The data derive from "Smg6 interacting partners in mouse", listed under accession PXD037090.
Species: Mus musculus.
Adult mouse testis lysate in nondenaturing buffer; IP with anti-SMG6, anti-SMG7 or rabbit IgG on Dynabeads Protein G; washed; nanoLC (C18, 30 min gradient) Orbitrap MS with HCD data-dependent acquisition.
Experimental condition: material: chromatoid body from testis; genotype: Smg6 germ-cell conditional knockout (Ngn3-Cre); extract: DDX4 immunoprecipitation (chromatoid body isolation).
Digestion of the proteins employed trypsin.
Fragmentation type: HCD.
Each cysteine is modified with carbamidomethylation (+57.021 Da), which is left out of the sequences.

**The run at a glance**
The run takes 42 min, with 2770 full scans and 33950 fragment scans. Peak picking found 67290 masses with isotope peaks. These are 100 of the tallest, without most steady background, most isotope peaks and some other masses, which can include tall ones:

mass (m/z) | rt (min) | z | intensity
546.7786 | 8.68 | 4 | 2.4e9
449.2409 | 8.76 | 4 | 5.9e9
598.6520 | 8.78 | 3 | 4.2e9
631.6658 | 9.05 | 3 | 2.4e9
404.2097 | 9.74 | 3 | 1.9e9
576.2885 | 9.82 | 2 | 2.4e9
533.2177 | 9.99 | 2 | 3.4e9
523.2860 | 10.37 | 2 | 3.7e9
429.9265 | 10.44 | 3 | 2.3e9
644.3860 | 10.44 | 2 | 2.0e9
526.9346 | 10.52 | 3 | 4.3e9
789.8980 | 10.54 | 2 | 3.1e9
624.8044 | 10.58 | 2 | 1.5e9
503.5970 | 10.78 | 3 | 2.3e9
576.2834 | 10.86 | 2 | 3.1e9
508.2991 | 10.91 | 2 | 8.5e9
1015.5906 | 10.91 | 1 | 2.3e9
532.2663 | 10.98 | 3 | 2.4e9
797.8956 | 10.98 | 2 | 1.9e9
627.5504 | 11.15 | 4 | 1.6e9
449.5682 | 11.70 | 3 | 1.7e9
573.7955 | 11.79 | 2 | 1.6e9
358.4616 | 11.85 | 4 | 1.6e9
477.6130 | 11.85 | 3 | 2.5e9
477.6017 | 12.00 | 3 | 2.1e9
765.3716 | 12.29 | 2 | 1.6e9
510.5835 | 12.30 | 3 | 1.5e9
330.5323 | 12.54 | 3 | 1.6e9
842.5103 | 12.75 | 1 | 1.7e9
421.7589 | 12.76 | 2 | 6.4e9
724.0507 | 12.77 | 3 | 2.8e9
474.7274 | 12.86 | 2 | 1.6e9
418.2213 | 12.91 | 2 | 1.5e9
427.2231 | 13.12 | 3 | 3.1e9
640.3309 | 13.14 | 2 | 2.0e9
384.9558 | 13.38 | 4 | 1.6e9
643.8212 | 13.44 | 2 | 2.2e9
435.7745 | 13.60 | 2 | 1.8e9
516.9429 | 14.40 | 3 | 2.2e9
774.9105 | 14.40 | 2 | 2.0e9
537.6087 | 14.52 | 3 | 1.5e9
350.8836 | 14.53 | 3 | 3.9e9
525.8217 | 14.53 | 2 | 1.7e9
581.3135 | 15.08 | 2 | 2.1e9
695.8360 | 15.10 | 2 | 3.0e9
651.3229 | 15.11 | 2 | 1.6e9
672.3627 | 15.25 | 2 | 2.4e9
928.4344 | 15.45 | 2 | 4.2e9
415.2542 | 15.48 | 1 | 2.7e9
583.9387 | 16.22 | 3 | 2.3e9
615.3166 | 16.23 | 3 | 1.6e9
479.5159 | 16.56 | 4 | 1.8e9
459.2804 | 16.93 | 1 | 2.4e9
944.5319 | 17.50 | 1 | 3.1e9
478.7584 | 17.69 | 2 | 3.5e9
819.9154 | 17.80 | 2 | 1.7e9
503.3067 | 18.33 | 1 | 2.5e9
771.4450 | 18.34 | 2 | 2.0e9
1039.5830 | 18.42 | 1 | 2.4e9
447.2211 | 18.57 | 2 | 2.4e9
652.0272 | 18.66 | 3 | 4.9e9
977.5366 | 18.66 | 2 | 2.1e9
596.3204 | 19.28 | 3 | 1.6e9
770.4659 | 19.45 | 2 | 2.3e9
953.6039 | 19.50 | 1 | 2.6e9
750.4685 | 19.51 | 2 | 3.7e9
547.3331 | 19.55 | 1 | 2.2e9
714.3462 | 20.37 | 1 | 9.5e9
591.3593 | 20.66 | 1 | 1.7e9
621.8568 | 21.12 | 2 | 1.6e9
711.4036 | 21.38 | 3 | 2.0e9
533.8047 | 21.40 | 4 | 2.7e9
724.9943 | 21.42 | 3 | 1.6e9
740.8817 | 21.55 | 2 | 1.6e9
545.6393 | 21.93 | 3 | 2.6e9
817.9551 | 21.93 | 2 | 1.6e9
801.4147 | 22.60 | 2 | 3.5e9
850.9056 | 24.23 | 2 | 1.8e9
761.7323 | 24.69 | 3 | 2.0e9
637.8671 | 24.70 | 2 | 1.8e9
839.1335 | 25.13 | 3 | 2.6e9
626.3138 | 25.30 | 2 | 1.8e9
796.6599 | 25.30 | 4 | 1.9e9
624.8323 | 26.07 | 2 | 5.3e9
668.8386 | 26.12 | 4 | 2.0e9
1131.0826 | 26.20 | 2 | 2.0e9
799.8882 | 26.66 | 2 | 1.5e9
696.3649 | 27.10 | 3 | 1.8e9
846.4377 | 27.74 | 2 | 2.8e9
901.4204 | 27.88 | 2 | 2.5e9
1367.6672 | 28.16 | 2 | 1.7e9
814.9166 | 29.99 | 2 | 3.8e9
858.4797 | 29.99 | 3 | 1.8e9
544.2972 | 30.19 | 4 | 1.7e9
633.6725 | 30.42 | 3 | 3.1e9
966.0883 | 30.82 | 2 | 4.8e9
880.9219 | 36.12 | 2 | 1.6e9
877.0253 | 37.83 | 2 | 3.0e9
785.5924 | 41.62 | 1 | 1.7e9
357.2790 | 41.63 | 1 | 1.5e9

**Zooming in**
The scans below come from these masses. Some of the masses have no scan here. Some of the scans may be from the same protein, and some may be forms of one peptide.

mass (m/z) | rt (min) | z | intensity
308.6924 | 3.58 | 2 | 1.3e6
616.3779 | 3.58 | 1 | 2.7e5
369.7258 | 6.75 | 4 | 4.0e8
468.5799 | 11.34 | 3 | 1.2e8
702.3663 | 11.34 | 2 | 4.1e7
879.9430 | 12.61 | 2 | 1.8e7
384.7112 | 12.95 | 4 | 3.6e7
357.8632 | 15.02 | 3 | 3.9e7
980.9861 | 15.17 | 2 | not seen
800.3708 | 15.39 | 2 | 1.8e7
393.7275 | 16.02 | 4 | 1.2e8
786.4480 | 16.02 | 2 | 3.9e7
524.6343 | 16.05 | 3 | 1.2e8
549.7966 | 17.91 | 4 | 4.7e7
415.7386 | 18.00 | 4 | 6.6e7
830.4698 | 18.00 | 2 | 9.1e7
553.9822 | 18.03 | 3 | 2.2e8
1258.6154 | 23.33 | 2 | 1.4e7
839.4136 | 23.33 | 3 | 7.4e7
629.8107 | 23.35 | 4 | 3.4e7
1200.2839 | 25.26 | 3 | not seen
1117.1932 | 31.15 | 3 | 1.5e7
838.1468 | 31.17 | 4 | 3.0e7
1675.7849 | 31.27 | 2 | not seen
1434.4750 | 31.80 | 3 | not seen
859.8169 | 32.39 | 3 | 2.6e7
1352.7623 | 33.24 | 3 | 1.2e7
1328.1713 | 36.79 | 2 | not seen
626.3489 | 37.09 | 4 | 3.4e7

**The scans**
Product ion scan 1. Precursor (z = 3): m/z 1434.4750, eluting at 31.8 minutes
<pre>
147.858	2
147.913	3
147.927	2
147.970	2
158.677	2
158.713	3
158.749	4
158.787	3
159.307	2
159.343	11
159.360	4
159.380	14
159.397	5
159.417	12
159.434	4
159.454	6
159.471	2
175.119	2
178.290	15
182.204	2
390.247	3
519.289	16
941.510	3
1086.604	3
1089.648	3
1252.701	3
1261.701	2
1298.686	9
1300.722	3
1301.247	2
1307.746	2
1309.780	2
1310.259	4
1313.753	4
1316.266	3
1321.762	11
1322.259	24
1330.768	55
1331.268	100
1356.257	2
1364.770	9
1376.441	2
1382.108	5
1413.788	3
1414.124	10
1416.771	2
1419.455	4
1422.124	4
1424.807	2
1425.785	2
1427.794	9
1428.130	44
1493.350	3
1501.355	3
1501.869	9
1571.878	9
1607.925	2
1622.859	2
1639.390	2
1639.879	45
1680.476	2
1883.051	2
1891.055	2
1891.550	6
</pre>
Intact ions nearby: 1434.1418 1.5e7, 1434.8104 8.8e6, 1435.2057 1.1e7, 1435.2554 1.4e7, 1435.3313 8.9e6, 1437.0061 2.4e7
Best candidate: NVFIIGATNRPDIIDPAILRPGRLDQLIYIPLPDEKSR with an M+2 precursor
How sure: weak, 60%
Next best: something unlisted [weak, 40%]
Protein: Transitional endoplasmic reticulum ATPase (Vcp, Q01853), if the peptide is right
Fragment annotation: 175.119 -> y(1), 390.247 -> y(3), 519.289 -> y(4), 941.510 -> y(8), 1086.604 -> b(10), 1298.686 -> b(12), 1321.762 -> y(23)-H2O++, 1322.259 -> y(23)-NH3++, 1330.768 -> y(23)++, 1331.268 -> y(23)++ isotope, 1356.257 -> b(25)-NH3++, 1364.770 -> b(25)++, 1427.794 -> parent-H2O+++, 1428.130 -> parent-NH3+++, 1501.355 -> y(26)++, 1501.869 -> y(26)++ isotope, 1571.878 -> y(13), 1622.859 -> b(15)-NH3, 1639.879 -> b(15), 1891.055 -> b(34)++, 1891.550 -> b(34)++ isotope

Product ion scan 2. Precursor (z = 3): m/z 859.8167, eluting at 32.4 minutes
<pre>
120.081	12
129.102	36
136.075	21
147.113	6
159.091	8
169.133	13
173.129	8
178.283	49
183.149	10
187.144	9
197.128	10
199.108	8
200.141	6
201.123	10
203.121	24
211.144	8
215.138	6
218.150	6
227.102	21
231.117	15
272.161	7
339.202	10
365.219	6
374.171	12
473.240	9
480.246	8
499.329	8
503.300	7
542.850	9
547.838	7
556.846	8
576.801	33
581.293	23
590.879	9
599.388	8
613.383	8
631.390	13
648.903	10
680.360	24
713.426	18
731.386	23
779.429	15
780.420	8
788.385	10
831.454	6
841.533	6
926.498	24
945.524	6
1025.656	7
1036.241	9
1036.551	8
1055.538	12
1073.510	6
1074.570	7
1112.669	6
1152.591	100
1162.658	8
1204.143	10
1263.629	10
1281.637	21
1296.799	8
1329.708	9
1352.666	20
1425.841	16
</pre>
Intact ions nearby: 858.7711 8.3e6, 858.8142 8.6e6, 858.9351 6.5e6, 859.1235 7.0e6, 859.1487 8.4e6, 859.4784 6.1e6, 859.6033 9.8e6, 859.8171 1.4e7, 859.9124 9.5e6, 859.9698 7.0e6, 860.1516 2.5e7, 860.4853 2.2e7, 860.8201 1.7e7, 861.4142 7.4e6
Best candidate: KINFKPLLASLAEPEFVVTDFAK
How sure: very strong, 99%
Next best: none in contention
Protein: Ubiquitin-like modifier-activating enzyme 1 Y (Uba1y, P31254)
Fragment annotation: 120.081 -> immonium F, 129.102 -> y(1)-H2O, 147.113 -> y(1), 183.149 -> internal PL-CO, 199.108 -> internal EP-CO, 200.141 -> y(2)-H2O, 201.123 -> y(2)-NH3, 211.144 -> internal PL, 218.150 -> y(2), 227.102 -> internal EP, 272.161 -> internal LAS, 339.202 -> b(3)-NH3, 365.219 -> y(3), 374.171 -> internal PEF, 473.240 -> internal PEFV, 480.246 -> y(4), 503.300 -> b(4), 547.838 -> b(10)-H2O++, 556.846 -> b(10)++, 576.801 -> y(10)++, 581.293 -> y(5), 613.383 -> b(11)++, 631.390 -> b(5), 648.903 -> b(12)++, 680.360 -> y(6), 713.426 -> b(13)++, 779.429 -> y(7), 841.533 -> b(7), 926.498 -> y(8), 1025.656 -> b(9), 1055.538 -> y(9), 1112.669 -> b(10), 1152.591 -> y(10), 1263.629 -> y(11)-H2O, 1281.637 -> y(11), 1296.799 -> b(12), 1352.666 -> y(12), 1425.841 -> b(13)

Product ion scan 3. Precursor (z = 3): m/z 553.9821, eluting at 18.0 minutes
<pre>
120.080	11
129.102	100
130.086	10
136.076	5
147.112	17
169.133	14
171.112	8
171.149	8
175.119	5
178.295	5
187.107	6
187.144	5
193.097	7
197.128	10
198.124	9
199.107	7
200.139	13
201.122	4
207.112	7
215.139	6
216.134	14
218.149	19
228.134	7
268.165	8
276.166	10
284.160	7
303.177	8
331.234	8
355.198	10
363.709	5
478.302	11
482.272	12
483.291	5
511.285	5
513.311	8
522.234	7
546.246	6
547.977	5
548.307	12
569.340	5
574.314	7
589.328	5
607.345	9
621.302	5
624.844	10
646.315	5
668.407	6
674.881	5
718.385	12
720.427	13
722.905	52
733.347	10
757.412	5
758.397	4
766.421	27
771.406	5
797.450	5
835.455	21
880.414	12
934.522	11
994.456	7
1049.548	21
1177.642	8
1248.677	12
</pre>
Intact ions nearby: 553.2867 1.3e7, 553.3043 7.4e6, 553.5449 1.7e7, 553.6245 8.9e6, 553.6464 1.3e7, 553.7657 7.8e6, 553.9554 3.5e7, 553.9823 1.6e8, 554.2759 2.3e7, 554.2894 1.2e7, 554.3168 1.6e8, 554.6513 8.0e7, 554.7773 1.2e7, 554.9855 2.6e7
Best candidate: KSPVAKDVDLEFLAK
How sure: very strong, 99%
Next best: none in contention
Protein: Transitional endoplasmic reticulum ATPase (Vcp, Q01853)
Fragment annotation: 120.080 -> immonium F, 129.102 -> y(1)-H2O, 130.086 -> y(1)-NH3, 147.112 -> y(1), 169.133 -> internal PV-CO, 171.112 -> internal VA, 197.128 -> internal PV, 198.124 -> b(2)-H2O, 199.107 -> b(2)-NH3, 200.139 -> y(2)-H2O, 201.122 -> y(2)-NH3, 216.134 -> b(2), 218.149 -> y(2), 268.165 -> internal PVA, 284.160 -> internal SPV, 331.234 -> y(3), 355.198 -> b(7)-NH3++, 363.709 -> b(7)++, 478.302 -> y(4), 482.272 -> y(13)+++, 483.291 -> b(5), 511.285 -> y(14)+++, 547.977 -> parent-H2O+++, 548.307 -> parent-NH3+++, 589.328 -> y(10)++, 607.345 -> y(5), 624.844 -> y(11)++, 720.427 -> y(6), 722.905 -> y(13)++, 757.412 -> b(14)++, 766.421 -> y(14)++, 835.455 -> y(7), 934.522 -> y(8), 1049.548 -> y(9), 1177.642 -> y(10), 1248.677 -> y(11)
Probably co-isolated: IRADIVENQVMDTR [z=3] - 175.119 -> y(1), 276.166 -> y(2), 522.234 -> y(4), 569.340 -> b(5), 621.302 -> y(5), 668.407 -> b(6), 797.450 -> b(7)

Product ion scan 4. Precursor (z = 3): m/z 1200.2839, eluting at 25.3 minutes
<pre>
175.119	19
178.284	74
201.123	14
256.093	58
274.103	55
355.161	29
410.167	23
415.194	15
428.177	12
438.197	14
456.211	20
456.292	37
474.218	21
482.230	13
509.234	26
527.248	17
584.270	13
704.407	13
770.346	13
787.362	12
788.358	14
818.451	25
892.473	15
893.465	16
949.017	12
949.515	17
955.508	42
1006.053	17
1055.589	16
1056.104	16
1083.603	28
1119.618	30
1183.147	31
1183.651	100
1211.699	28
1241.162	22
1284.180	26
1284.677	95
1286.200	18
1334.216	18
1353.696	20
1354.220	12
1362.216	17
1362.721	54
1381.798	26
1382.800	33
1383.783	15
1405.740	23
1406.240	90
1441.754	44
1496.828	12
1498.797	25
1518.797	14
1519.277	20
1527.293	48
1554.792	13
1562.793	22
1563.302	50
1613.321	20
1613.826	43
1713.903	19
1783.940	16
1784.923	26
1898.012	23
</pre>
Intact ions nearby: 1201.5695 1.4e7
Best candidate: unknown

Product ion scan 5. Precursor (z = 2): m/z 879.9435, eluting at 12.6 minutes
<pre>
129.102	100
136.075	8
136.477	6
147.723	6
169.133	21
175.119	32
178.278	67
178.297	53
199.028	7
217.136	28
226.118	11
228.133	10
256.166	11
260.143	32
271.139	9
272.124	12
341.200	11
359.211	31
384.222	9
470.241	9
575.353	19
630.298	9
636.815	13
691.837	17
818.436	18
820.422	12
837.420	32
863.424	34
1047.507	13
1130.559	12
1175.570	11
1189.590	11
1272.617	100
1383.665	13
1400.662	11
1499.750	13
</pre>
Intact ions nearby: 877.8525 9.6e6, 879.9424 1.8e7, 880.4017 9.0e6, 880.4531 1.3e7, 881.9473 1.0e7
Best candidate: MKVQPQNDQDSILSR
How sure: very strong, 99%
Next best: none in contention
Protein: Tubby-related protein 2 (Tulp2, P46686)
Fragment annotation: 175.119 -> y(1), 226.118 -> internal QP, 228.133 -> internal VQ, 260.143 -> b(2), 341.200 -> b(3)-H2O, 359.211 -> b(3), 470.241 -> b(4)-NH3, 575.353 -> y(5), 636.815 -> y(11)++, 691.837 -> y(12)-H2O++, 818.436 -> y(7), 1047.507 -> y(9), 1175.570 -> y(10), 1272.617 -> y(11), 1383.665 -> y(12)-NH3, 1400.662 -> y(12), 1499.750 -> y(13)

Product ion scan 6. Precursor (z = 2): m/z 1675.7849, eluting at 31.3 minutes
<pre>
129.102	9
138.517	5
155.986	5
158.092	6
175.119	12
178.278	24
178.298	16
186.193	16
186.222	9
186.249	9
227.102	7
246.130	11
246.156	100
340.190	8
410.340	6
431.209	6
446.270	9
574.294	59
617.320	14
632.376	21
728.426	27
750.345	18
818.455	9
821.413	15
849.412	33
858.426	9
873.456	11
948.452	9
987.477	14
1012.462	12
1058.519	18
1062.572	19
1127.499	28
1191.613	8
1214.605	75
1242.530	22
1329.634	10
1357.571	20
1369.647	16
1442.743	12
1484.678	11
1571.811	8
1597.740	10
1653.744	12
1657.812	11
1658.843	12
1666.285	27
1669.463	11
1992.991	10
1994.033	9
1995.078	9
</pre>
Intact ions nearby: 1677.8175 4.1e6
Best candidate: VGPETEHVYDDDFFQKLDGVANALDNVDAR with an M+1 precursor
How sure: moderate, 80%
Next best: VGPETEHVYDDDFFQ(+0.98)KLDGVANALDNVDAR [very weak, 15%]
A deamidated peptide is hard to tell from a heavier isotope of the unmodified one.
Protein: Ubiquitin-like modifier-activating enzyme 1 Y (Uba1y, P31254)
Fragment annotation for the first candidate: 129.102 -> a(2), 158.092 -> y(1)-NH3, 175.119 -> y(1), 227.102 -> internal PE, 246.156 -> y(2), 574.294 -> y(5), 750.345 -> b(7), 821.413 -> a(8), 849.412 -> b(8), 873.456 -> y(8), 987.477 -> y(9), 1012.462 -> b(9), 1058.519 -> y(10), 1127.499 -> b(10), 1214.605 -> y(12), 1242.530 -> b(11), 1329.634 -> y(13), 1357.571 -> b(12), 1442.743 -> y(14), 1666.285 -> parent-H2O++, 1992.991 -> y(18)

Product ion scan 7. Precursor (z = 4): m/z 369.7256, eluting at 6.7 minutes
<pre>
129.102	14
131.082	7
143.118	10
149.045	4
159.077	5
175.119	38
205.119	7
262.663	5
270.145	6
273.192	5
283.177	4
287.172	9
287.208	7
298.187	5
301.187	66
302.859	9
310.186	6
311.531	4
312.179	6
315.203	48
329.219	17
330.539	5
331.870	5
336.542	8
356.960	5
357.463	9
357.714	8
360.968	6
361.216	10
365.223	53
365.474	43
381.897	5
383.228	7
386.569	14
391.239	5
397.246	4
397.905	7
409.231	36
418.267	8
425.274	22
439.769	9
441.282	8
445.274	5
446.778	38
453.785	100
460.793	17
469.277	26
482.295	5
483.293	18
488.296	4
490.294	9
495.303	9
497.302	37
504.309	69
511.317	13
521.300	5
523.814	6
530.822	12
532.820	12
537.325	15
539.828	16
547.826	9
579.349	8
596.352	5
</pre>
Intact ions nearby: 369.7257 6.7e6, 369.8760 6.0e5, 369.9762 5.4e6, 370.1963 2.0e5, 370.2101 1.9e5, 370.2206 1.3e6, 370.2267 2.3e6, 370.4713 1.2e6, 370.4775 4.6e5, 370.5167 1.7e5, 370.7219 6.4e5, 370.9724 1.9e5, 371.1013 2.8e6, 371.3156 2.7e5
Best candidate: KSAPLTGGVKKPHR
How sure: moderate, 75%
Next best: something unlisted [very weak, 25%]
Fragment annotation: 175.119 -> y(1), 205.119 -> y(3)++, 270.145 -> b(3)-NH3, 287.172 -> b(3), 298.187 -> y(11)++++, 312.179 -> y(2), 365.223 -> parent-H2O++++, 365.474 -> parent-H2O++++ isotope, 383.228 -> internal APLT, 397.246 -> y(11)+++, 409.231 -> y(3), 439.769 -> y(8)++, 490.294 -> y(9)++, 537.325 -> y(4)

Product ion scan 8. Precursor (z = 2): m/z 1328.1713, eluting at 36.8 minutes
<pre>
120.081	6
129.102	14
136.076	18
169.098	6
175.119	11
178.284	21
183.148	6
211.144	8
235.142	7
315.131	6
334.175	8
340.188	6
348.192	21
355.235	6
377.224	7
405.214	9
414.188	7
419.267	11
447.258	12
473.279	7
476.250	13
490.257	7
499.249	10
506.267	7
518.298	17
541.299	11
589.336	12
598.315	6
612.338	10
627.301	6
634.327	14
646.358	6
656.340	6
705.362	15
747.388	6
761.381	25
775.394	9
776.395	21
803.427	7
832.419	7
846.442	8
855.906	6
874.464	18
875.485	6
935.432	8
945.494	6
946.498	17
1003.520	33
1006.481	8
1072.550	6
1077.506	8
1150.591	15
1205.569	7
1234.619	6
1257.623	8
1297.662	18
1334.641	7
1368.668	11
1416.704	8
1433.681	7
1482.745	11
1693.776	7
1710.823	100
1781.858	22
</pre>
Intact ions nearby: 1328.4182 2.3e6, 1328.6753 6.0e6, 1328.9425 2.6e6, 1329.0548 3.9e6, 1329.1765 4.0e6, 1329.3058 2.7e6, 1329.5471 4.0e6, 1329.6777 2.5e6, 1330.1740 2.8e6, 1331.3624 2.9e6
Best candidate: LAYVAAGDLAPMNAFFGGLAAQEVMK
How sure: very strong, 99%
Next best: none in contention
Protein: Ubiquitin-like modifier-activating enzyme 1 Y (Uba1y, P31254)
Fragment annotation: 120.081 -> immonium F, 129.102 -> y(1)-H2O, 136.076 -> immonium Y, 169.098 -> internal AP, 315.131 -> internal AAGD, 334.175 -> internal AYV, 348.192 -> b(3), 377.224 -> y(3), 405.214 -> internal AYVA, 419.267 -> a(4), 447.258 -> b(4), 506.267 -> y(4), 518.298 -> b(5), 589.336 -> b(6), 634.327 -> y(5), 646.358 -> b(7), 705.362 -> y(6), 761.381 -> b(8), 776.395 -> y(7), 855.906 -> y(16)++, 874.464 -> b(9), 945.494 -> b(10), 946.498 -> y(9), 1003.520 -> y(10), 1150.591 -> y(11), 1297.662 -> y(12), 1482.745 -> y(14), 1693.776 -> y(16)-NH3, 1710.823 -> y(16), 1781.858 -> y(17)

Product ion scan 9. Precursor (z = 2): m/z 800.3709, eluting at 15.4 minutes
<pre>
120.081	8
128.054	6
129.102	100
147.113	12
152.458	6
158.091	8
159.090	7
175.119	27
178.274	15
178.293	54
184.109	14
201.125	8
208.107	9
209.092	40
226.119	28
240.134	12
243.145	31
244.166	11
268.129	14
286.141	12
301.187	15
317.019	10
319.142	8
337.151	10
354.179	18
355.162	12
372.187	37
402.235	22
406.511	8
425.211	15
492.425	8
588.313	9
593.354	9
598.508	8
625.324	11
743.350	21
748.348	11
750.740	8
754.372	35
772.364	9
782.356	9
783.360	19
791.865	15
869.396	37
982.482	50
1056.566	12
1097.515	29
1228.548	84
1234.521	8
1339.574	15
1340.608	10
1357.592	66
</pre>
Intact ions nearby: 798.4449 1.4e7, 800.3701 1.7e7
Best candidate: NKEMDIDESLYSR
How sure: very strong, 99%
Next best: none in contention
Protein: Ubiquitin-like modifier-activating enzyme 1 Y (Uba1y, P31254)
Fragment annotation: 158.091 -> y(1)-NH3, 175.119 -> y(1), 201.125 -> internal SL, 226.119 -> b(2)-NH3, 243.145 -> b(2), 354.179 -> b(3)-H2O, 355.162 -> b(3)-NH3, 372.187 -> b(3), 425.211 -> y(3), 625.324 -> y(5), 743.350 -> y(12)++, 754.372 -> y(6), 869.396 -> y(7), 982.482 -> y(8), 1097.515 -> y(9), 1228.548 -> y(10), 1339.574 -> y(11)-H2O, 1357.592 -> y(11)

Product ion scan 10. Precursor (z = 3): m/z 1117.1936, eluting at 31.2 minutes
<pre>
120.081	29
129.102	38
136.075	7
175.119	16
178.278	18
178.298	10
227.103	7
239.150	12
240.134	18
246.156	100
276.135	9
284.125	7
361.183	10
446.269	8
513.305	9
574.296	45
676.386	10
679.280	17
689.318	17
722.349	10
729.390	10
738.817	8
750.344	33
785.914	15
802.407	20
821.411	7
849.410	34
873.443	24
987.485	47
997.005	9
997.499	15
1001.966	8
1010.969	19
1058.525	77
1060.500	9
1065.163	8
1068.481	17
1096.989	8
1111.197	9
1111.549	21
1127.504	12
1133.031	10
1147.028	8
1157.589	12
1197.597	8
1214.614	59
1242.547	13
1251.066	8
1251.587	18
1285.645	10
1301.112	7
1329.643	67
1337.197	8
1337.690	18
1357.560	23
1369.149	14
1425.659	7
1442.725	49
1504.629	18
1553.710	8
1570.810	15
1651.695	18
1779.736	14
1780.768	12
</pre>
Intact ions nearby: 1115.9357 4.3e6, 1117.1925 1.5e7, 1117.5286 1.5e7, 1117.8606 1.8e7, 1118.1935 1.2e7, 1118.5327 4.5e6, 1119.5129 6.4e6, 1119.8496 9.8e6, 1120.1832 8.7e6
Best candidate: VGPETEHVYDDDFFQKLDGVANALDNVDAR
How sure: very strong, 99%
Next best: none in contention
Protein: Ubiquitin-like modifier-activating enzyme 1 Y (Uba1y, P31254)
Fragment annotation: 120.081 -> immonium F, 129.102 -> a(2), 136.075 -> immonium Y, 175.119 -> y(1), 227.103 -> internal PE, 246.156 -> y(2), 276.135 -> internal FQ, 284.125 -> internal GPE, 361.183 -> y(3), 574.296 -> y(5), 679.280 -> b(12)++, 689.318 -> y(6), 722.349 -> a(7), 750.344 -> b(7), 785.914 -> y(15)++, 802.407 -> y(7), 821.411 -> a(8), 849.410 -> b(8), 873.443 -> y(8), 987.485 -> y(9), 997.005 -> y(18)++, 997.499 -> y(18)++ isotope, 1001.966 -> b(17)-H2O++, 1010.969 -> b(17)++, 1058.525 -> y(10), 1065.163 -> y(28)+++, 1068.481 -> b(18)++, 1096.989 -> b(19)++, 1111.197 -> parent-H2O+++, 1127.504 -> b(10), 1157.589 -> y(11), 1197.597 -> y(12)-NH3, 1214.614 -> y(12), 1329.643 -> y(13), 1357.560 -> b(12), 1369.149 -> y(24)++, 1442.725 -> y(14), 1504.629 -> b(13), 1570.810 -> y(15), 1651.695 -> b(14), 1779.736 -> b(15)

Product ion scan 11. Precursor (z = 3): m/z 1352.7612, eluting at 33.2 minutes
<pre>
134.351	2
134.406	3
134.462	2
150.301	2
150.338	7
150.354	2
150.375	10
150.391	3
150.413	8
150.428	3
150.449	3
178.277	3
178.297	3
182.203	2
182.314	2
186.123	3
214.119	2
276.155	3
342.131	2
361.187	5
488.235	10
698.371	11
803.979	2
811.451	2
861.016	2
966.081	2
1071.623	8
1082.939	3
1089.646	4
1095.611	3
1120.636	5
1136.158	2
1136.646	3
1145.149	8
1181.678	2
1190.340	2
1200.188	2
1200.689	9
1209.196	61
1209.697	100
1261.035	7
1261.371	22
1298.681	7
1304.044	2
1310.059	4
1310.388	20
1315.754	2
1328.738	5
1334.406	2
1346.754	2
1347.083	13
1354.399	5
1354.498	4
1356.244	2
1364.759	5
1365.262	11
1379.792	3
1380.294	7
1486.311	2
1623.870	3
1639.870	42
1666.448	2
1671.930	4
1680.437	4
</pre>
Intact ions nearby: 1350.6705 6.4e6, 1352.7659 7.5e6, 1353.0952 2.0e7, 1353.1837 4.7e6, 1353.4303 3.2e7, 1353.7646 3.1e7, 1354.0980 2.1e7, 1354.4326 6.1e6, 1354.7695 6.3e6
Best candidate: NVFIIGATNRPDIIDPAILRPGRLDQLIYIPLPDEK
How sure: strong, 90%
Next best: none in contention
Protein: Transitional endoplasmic reticulum ATPase (Vcp, Q01853)
Fragment annotation: 186.123 -> a(2), 214.119 -> b(2), 276.155 -> y(2), 342.131 -> internal PDE, 361.187 -> b(3), 488.235 -> y(4), 698.371 -> y(6), 811.451 -> y(7), 1095.611 -> b(20)++, 1200.188 -> y(21)-H2O++, 1200.689 -> y(10), 1209.196 -> y(21)++, 1209.697 -> y(21)++ isotope, 1298.681 -> b(12), 1328.738 -> y(11), 1346.754 -> parent-H2O+++, 1347.083 -> parent-NH3+++, 1356.244 -> b(25)-NH3++, 1364.759 -> b(25)++, 1365.262 -> b(25)++ isotope, 1379.792 -> y(24)++, 1380.294 -> y(24)++ isotope, 1639.870 -> b(15)

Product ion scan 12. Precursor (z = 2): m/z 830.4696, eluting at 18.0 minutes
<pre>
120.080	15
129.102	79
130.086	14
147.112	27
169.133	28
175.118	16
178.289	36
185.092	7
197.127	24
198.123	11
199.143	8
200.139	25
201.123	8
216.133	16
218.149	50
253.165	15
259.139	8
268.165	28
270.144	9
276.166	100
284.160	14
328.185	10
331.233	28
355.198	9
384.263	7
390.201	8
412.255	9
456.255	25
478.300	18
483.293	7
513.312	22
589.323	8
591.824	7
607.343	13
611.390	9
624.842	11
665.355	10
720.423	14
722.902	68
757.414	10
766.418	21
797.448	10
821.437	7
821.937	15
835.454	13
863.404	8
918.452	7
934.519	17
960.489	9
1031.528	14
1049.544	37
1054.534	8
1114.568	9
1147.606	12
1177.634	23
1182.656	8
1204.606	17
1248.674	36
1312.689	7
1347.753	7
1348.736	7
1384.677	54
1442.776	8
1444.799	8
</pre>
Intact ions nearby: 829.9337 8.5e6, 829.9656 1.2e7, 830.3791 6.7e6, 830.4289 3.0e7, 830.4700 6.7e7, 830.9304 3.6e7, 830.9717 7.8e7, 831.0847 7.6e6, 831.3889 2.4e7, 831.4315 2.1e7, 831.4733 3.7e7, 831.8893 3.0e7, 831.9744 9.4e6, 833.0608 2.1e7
The same neutral mass as scan 3, in a different charge state and at about the same time. The peaks in common include that scan's y(8), y(9), y(10), y(10)++, y(11), y(11)++, y(13)++ and y(14)++.
Best candidate: KSPVAKDVDLEFLAK
How sure: very strong, 99%
Next best: none in contention
Protein: Transitional endoplasmic reticulum ATPase (Vcp, Q01853)
Fragment annotation: 120.080 -> immonium F, 129.102 -> y(1)-H2O, 130.086 -> y(1)-NH3, 147.112 -> y(1), 169.133 -> internal PV-CO, 185.092 -> internal SP, 197.127 -> internal PV, 198.123 -> b(2)-H2O, 200.139 -> y(2)-H2O, 201.123 -> y(2)-NH3, 216.133 -> b(2), 218.149 -> y(2), 268.165 -> internal PVA, 284.160 -> internal SPV, 328.185 -> internal VDL, 331.233 -> y(3), 355.198 -> b(7)-NH3++, 390.201 -> internal LEF, 412.255 -> b(4), 478.300 -> y(4), 483.293 -> b(5), 589.323 -> y(10)++, 591.824 -> b(11)++, 607.343 -> y(5), 611.390 -> b(6), 624.842 -> y(11)++, 665.355 -> b(12)++, 720.423 -> y(6), 722.902 -> y(13)++, 757.414 -> b(14)++, 766.418 -> y(14)++, 835.454 -> y(7), 934.519 -> y(8), 1031.528 -> y(9)-H2O, 1049.544 -> y(9), 1177.634 -> y(10), 1248.674 -> y(11), 1312.689 -> b(12)-NH3, 1347.753 -> y(12), 1442.776 -> b(13), 1444.799 -> y(13)
Probably co-isolated: IRADIVENQVMDTR [z=2] - 175.118 -> y(1), 276.166 -> y(2), 456.255 -> b(4), 797.448 -> b(7), 863.404 -> y(7), 1384.677 -> b(12)

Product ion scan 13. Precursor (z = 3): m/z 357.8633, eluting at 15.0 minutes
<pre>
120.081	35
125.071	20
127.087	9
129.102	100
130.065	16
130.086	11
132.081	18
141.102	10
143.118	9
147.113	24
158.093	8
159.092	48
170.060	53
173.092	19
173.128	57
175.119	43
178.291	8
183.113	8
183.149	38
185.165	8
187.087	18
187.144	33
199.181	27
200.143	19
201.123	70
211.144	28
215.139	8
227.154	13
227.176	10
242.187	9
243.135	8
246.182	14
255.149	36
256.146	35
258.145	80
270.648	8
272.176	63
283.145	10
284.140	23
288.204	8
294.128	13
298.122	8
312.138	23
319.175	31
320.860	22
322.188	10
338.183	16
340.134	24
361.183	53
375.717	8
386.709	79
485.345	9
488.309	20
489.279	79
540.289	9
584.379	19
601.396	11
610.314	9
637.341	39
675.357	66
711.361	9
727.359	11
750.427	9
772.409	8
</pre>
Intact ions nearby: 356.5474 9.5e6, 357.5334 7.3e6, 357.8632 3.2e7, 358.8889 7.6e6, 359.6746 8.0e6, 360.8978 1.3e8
Best candidate: WIPWKGER
How sure: very strong, 99%
Next best: none in contention
Protein: Ubiquitin carboxyl-terminal hydrolase MINDY-1 (Mindy1, Q76LS9)
Fragment annotation: 158.093 -> y(1)-NH3, 159.092 -> immonium W, 175.119 -> y(1), 272.176 -> a(2), 338.183 -> y(5)++, 361.183 -> y(3), 386.709 -> y(6)++, 489.279 -> y(4), 675.357 -> y(5), 772.409 -> y(6)

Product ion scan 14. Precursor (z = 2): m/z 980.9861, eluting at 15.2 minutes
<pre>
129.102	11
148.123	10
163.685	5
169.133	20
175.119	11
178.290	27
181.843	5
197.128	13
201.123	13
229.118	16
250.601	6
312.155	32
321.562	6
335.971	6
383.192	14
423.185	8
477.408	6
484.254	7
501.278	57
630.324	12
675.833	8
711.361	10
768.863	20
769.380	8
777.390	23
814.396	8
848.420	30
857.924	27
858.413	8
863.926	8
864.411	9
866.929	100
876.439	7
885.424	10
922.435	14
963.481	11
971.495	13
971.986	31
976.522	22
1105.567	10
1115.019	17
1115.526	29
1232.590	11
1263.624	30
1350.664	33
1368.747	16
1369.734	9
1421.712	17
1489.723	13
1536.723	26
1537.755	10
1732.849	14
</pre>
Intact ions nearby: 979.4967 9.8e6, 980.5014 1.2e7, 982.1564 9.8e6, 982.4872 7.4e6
Best candidate: VEPVDASGTEKAFEPATGR
How sure: very strong, 99%
Next best: none in contention
Protein: 4-trimethylaminobutyraldehyde dehydrogenase (Aldh9a1, Q9JLJ2)
Fragment annotation: 169.133 -> internal PV-CO, 175.119 -> y(1), 197.128 -> internal PV, 201.123 -> a(2), 229.118 -> b(2), 312.155 -> internal PVD, 383.192 -> internal PVDA, 484.254 -> y(5)-NH3, 501.278 -> y(5), 630.324 -> y(6), 675.833 -> y(13)++, 711.361 -> y(14)++, 768.863 -> y(15)++, 777.390 -> y(7), 848.420 -> y(8), 857.924 -> y(17)-H2O++, 858.413 -> y(17)-NH3++, 866.929 -> y(17)++, 885.424 -> b(18)-NH3++, 922.435 -> y(18)-H2O++, 971.986 -> parent-H2O++, 976.522 -> y(9), 1105.567 -> y(10), 1263.624 -> y(12), 1350.664 -> y(13), 1421.712 -> y(14), 1536.723 -> y(15), 1732.849 -> y(17)

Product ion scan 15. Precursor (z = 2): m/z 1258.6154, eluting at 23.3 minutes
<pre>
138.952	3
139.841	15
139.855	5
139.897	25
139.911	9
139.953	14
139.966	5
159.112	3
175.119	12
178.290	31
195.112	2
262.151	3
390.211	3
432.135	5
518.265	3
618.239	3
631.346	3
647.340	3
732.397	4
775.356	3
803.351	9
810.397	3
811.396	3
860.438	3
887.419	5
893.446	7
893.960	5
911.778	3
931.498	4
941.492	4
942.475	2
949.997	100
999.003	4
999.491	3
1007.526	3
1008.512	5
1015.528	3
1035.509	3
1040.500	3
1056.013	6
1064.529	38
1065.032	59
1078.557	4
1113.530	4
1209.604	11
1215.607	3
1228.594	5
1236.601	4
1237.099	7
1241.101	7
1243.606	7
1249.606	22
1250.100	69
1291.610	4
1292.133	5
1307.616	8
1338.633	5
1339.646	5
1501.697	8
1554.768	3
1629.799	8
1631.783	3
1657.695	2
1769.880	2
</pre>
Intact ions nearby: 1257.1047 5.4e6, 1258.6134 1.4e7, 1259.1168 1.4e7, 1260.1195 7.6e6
Best candidate: SVSDNDIRKYEMFAQTLQQSR
How sure: very strong, 99%
Next best: none in contention
Protein: Transitional endoplasmic reticulum ATPase (Vcp, Q01853)
Fragment annotation: 159.112 -> a(2), 175.119 -> y(1), 262.151 -> y(2), 390.211 -> y(3), 432.135 -> internal SDND, 518.265 -> y(4), 618.239 -> b(6), 631.346 -> y(5), 732.397 -> y(6), 887.419 -> b(8), 893.446 -> y(14)++, 931.498 -> y(8), 941.492 -> y(15)-NH3++, 949.997 -> y(15)++, 999.003 -> y(16)-NH3++, 1007.526 -> y(16)++, 1015.528 -> b(9), 1056.013 -> y(17)-NH3++, 1064.529 -> y(17)++, 1065.032 -> y(17)++ isotope, 1078.557 -> y(9), 1113.530 -> y(18)-NH3++, 1209.604 -> y(10), 1249.606 -> parent-H2O++, 1250.100 -> parent-NH3++, 1307.616 -> b(11), 1338.633 -> y(11), 1339.646 -> y(11) isotope, 1501.697 -> y(12), 1629.799 -> y(13)

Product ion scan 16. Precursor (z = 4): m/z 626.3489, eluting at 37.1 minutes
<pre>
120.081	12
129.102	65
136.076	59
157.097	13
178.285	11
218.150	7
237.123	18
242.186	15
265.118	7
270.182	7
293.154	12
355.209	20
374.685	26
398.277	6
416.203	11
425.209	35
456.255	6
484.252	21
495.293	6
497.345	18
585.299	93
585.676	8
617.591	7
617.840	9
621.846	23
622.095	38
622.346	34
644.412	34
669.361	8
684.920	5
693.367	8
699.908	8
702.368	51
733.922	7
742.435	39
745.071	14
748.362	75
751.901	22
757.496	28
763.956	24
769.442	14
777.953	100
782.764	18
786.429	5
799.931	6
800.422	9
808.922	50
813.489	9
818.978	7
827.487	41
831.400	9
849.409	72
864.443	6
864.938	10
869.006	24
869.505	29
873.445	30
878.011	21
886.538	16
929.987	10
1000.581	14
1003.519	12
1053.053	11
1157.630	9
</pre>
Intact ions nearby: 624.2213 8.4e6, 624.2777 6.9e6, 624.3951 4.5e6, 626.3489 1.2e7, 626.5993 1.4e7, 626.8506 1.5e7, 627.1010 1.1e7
Best candidate: GVLKVFLENVIRDAVTYTEHAK
How sure: very strong, 99%
Next best: none in contention
Protein: Histone H4 (H4c1, P62806)
Fragment annotation: 120.081 -> immonium F, 129.102 -> a(2), 136.076 -> immonium Y, 157.097 -> b(2), 218.150 -> y(2), 237.123 -> internal TY-CO, 242.186 -> a(3), 265.118 -> internal TY, 270.182 -> b(3), 293.154 -> y(5)++, 355.209 -> y(3), 374.685 -> y(6)++, 398.277 -> b(4), 416.203 -> y(7)-H2O++, 425.209 -> y(7)++, 456.255 -> internal IRDA, 484.252 -> y(4), 495.293 -> b(13)+++, 497.345 -> b(5), 585.299 -> y(5), 585.676 -> b(16)+++, 621.846 -> parent-H2O++++, 622.095 -> parent-NH3++++, 622.346 -> parent-NH3++++ isotope, 644.412 -> b(6), 684.920 -> b(12)++, 693.367 -> y(12)-H2O++, 702.368 -> y(12)++, 733.922 -> b(13)-NH3++, 742.435 -> b(13)++, 745.071 -> y(19)+++, 748.362 -> y(6), 751.901 -> y(13)++, 757.496 -> b(7), 769.442 -> b(14)-NH3++, 777.953 -> b(14)++, 782.764 -> y(20)+++, 808.922 -> y(14)++, 818.978 -> b(15)-NH3++, 827.487 -> b(15)++, 831.400 -> y(7)-H2O, 849.409 -> y(7), 864.443 -> y(15)-H2O++, 864.938 -> y(15)-NH3++, 869.006 -> b(16)-H2O++, 869.505 -> b(8)-NH3, 873.445 -> y(15)++, 878.011 -> b(16)++, 886.538 -> b(8), 929.987 -> y(16)++, 1000.581 -> b(9), 1003.519 -> y(17)++, 1053.053 -> y(18)++

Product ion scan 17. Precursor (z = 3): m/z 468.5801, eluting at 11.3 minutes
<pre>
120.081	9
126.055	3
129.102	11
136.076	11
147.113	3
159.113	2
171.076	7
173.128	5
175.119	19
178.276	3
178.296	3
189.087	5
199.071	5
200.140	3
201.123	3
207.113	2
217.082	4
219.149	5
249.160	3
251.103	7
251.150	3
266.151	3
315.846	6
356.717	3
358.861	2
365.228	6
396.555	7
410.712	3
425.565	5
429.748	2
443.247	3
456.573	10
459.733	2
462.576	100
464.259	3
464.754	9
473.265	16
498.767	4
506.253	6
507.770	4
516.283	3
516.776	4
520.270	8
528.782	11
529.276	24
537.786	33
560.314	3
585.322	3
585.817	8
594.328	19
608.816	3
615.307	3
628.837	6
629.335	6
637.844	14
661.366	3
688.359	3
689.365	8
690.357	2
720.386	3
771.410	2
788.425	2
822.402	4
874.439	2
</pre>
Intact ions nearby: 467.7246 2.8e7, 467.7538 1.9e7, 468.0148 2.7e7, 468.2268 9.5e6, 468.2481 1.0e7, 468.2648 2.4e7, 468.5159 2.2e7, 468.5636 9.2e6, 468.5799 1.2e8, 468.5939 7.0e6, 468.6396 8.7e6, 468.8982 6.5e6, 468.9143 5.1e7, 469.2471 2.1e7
Best candidate: ESIESEIRRER
How sure: very strong, 98%
Next best: none in contention
Protein: Transitional endoplasmic reticulum ATPase (Vcp, Q01853)
Fragment annotation: 173.128 -> internal SI-CO, 175.119 -> y(1), 189.087 -> a(2), 199.071 -> b(2)-H2O, 201.123 -> internal SI, 217.082 -> b(2), 356.717 -> y(5)-NH3++, 358.861 -> y(8)+++, 365.228 -> y(5)++, 396.555 -> y(9)+++, 425.565 -> y(10)+++, 429.748 -> y(6)++, 462.576 -> parent-H2O+++, 464.259 -> y(7)-H2O++, 464.754 -> y(7)-NH3++, 473.265 -> y(7)++, 528.782 -> y(8)-H2O++, 529.276 -> y(8)-NH3++, 537.786 -> y(8)++, 585.322 -> y(9)-H2O++, 585.817 -> y(9)-NH3++, 594.328 -> y(9)++, 615.307 -> b(10)++, 628.837 -> y(10)-H2O++, 629.335 -> y(10)-NH3++, 637.844 -> y(10)++

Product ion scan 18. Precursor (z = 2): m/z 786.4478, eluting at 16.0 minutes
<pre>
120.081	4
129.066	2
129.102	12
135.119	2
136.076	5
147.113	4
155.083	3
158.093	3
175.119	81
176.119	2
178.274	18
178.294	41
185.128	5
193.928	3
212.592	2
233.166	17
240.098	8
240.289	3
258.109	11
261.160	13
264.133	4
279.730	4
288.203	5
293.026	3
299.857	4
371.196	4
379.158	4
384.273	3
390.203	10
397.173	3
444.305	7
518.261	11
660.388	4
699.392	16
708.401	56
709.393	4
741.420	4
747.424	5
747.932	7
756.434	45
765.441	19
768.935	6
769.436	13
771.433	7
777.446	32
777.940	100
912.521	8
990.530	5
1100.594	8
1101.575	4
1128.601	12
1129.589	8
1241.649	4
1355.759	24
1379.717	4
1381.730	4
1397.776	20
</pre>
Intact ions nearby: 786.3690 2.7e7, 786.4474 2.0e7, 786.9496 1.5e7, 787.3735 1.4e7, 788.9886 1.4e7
Best candidate: LAIRESIESEIRR
How sure: strong, 90%
Next best: none in contention
Protein: Transitional endoplasmic reticulum ATPase (Vcp, Q01853)
Fragment annotation: 158.093 -> y(1)-NH3, 175.119 -> y(1), 185.128 -> b(2), 444.305 -> y(3), 660.388 -> y(5), 699.392 -> b(12)++, 777.446 -> parent-H2O++, 777.940 -> parent-NH3++, 912.521 -> b(8), 1100.594 -> a(10), 1101.575 -> y(9)-NH3, 1128.601 -> b(10), 1241.649 -> b(11), 1397.776 -> b(12)

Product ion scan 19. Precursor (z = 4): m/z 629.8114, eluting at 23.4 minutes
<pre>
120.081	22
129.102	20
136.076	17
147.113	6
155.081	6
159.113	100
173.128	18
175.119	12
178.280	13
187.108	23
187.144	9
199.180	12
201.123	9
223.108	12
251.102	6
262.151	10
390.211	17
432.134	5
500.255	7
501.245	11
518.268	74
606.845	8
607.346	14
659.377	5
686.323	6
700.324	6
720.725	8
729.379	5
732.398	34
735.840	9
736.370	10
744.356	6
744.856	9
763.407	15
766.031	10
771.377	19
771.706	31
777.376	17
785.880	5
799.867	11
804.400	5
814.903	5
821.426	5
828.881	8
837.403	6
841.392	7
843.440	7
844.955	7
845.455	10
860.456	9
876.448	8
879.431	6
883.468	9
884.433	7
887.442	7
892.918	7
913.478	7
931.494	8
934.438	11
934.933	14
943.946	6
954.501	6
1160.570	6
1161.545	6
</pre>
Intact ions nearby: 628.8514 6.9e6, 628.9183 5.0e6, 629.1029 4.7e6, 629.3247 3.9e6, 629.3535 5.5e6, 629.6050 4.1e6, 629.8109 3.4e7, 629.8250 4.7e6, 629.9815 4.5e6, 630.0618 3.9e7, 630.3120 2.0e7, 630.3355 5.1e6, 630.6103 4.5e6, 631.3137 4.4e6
The same neutral mass as scan 15, at another charge and at about the same time. The peaks in common include that scan's y(1), y(2), y(3), y(4), y(6) and y(8).
Best candidate: SVSDNDIRKYEMFAQTLQQSR
How sure: strong, 90%
Next best: none in contention
Protein: Transitional endoplasmic reticulum ATPase (Vcp, Q01853)
Fragment annotation: 120.081 -> immonium F, 136.076 -> immonium Y, 159.113 -> a(2), 175.119 -> y(1), 187.108 -> b(2), 262.151 -> y(2), 390.211 -> y(3), 432.134 -> internal SDND, 500.255 -> y(4)-H2O, 501.245 -> y(4)-NH3, 518.268 -> y(4), 732.398 -> y(6), 777.376 -> y(19)+++, 828.881 -> b(14)++, 843.440 -> y(7)-NH3, 860.456 -> y(7), 892.918 -> b(15)++, 913.478 -> y(8)-H2O, 931.494 -> y(8), 934.438 -> b(16)-H2O++, 934.933 -> b(16)-NH3++, 1160.570 -> b(10)-H2O, 1161.545 -> b(10)-NH3

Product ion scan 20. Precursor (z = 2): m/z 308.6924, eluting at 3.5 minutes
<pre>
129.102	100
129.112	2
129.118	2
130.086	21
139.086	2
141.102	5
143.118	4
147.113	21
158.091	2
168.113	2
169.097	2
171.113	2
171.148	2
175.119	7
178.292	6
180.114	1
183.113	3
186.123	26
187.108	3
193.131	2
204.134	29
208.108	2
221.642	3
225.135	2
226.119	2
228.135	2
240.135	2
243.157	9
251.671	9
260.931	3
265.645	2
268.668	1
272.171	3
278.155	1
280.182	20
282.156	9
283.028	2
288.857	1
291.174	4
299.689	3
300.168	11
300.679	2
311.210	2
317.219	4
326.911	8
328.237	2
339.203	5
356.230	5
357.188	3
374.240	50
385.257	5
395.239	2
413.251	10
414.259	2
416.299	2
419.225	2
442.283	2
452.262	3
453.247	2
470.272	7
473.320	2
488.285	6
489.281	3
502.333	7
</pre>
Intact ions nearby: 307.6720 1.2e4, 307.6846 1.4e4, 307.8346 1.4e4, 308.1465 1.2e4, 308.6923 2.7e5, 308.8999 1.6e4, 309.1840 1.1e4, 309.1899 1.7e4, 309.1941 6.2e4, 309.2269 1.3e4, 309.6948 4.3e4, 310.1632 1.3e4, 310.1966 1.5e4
Best candidate: GGKGLGK
How sure: very strong, 99%
Next best: none in contention
Protein: Histone H4 (H4c1, P62806)
Fragment annotation: 129.102 -> y(1)-H2O, 130.086 -> y(1)-NH3, 143.118 -> internal GL-CO, 147.113 -> y(1), 171.113 -> internal GL, 186.123 -> y(2)-H2O, 187.108 -> y(2)-NH3, 204.134 -> y(2), 225.135 -> b(3)-H2O, 226.119 -> b(3)-NH3, 228.135 -> internal GLG, 243.157 -> y(5)-NH3++, 251.671 -> y(5)++, 272.171 -> a(4), 280.182 -> y(6)++, 282.156 -> b(4)-H2O, 299.689 -> parent-H2O++, 300.168 -> b(4), 317.219 -> y(3), 356.230 -> y(4)-H2O, 374.240 -> y(4), 385.257 -> a(5), 395.239 -> b(5)-H2O, 413.251 -> b(5), 452.262 -> b(6)-H2O, 453.247 -> b(6)-NH3, 470.272 -> b(6), 502.333 -> y(5)

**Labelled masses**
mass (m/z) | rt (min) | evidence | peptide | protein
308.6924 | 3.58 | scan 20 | GGKGLGK | H4c1
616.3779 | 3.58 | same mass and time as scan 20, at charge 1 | GGKGLGK | H4c1
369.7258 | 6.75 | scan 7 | KSAPLTGGVKKPHR (uncertain) | -
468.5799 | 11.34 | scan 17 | ESIESEIRRER | Vcp
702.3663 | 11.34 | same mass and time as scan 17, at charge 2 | ESIESEIRRER | Vcp
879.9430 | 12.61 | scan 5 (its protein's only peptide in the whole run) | MKVQPQNDQDSILSR | Tulp2 (rests on one peptide)
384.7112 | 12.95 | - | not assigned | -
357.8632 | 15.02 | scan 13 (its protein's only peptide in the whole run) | WIPWKGER | Mindy1 (rests on one peptide)
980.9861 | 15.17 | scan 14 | VEPVDASGTEKAFEPATGR | Aldh9a1
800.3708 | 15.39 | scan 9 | NKEMDIDESLYSR | Uba1y
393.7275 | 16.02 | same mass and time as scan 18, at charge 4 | LAIRESIESEIRR | Vcp
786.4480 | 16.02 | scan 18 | LAIRESIESEIRR | Vcp
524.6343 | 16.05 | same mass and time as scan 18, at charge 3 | LAIRESIESEIRR | Vcp
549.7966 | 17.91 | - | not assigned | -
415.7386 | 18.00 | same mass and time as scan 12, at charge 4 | KSPVAKDVDLEFLAK | Vcp
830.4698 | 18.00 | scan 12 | KSPVAKDVDLEFLAK | Vcp
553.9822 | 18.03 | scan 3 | KSPVAKDVDLEFLAK | Vcp
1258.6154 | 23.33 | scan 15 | SVSDNDIRKYEMFAQTLQQSR | Vcp
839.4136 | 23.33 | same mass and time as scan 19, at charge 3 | SVSDNDIRKYEMFAQTLQQSR | Vcp
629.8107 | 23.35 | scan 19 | SVSDNDIRKYEMFAQTLQQSR | Vcp
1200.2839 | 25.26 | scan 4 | not assigned | -
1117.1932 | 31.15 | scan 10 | VGPETEHVYDDDFFQKLDGVANALDNVDAR | Uba1y
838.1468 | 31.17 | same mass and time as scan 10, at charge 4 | VGPETEHVYDDDFFQKLDGVANALDNVDAR | Uba1y
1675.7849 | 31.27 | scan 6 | VGPETEHVYDDDFFQKLDGVANALDNVDAR with an M+1 precursor (uncertain) | Uba1y
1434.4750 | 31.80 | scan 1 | NVFIIGATNRPDIIDPAILRPGRLDQLIYIPLPDEKSR with an M+2 precursor (uncertain) | Vcp, if the peptide is right
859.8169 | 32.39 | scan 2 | KINFKPLLASLAEPEFVVTDFAK | Uba1y
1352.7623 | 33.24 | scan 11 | NVFIIGATNRPDIIDPAILRPGRLDQLIYIPLPDEK | Vcp
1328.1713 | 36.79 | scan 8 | LAYVAAGDLAPMNAFFGGLAAQEVMK | Uba1y
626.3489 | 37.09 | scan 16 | GVLKVFLENVIRDAVTYTEHAK | H4c1

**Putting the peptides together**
- Scans 2, 6, 8, 9 and 10: 4 peptides of Ubiquitin-like modifier-activating enzyme 1 Y (Uba1y, P31254). These scans cover residues 44-56, 299-321, 385-410 and 551-580 of its 1058 residues.
- Scans 3, 11, 12, 15, 17, 18 and 19: 5 peptides of Transitional endoplasmic reticulum ATPase (Vcp, Q01853). These scans cover residues 616-651, 663-677, 697-711 and 746-766 of its 806 residues. Scan 1 may belong here too.
- Scans 16 and 20: 2 peptides of Histone H4 (H4c1, P62806). These scans cover residues 7-13 and 57-78 of its 103 residues.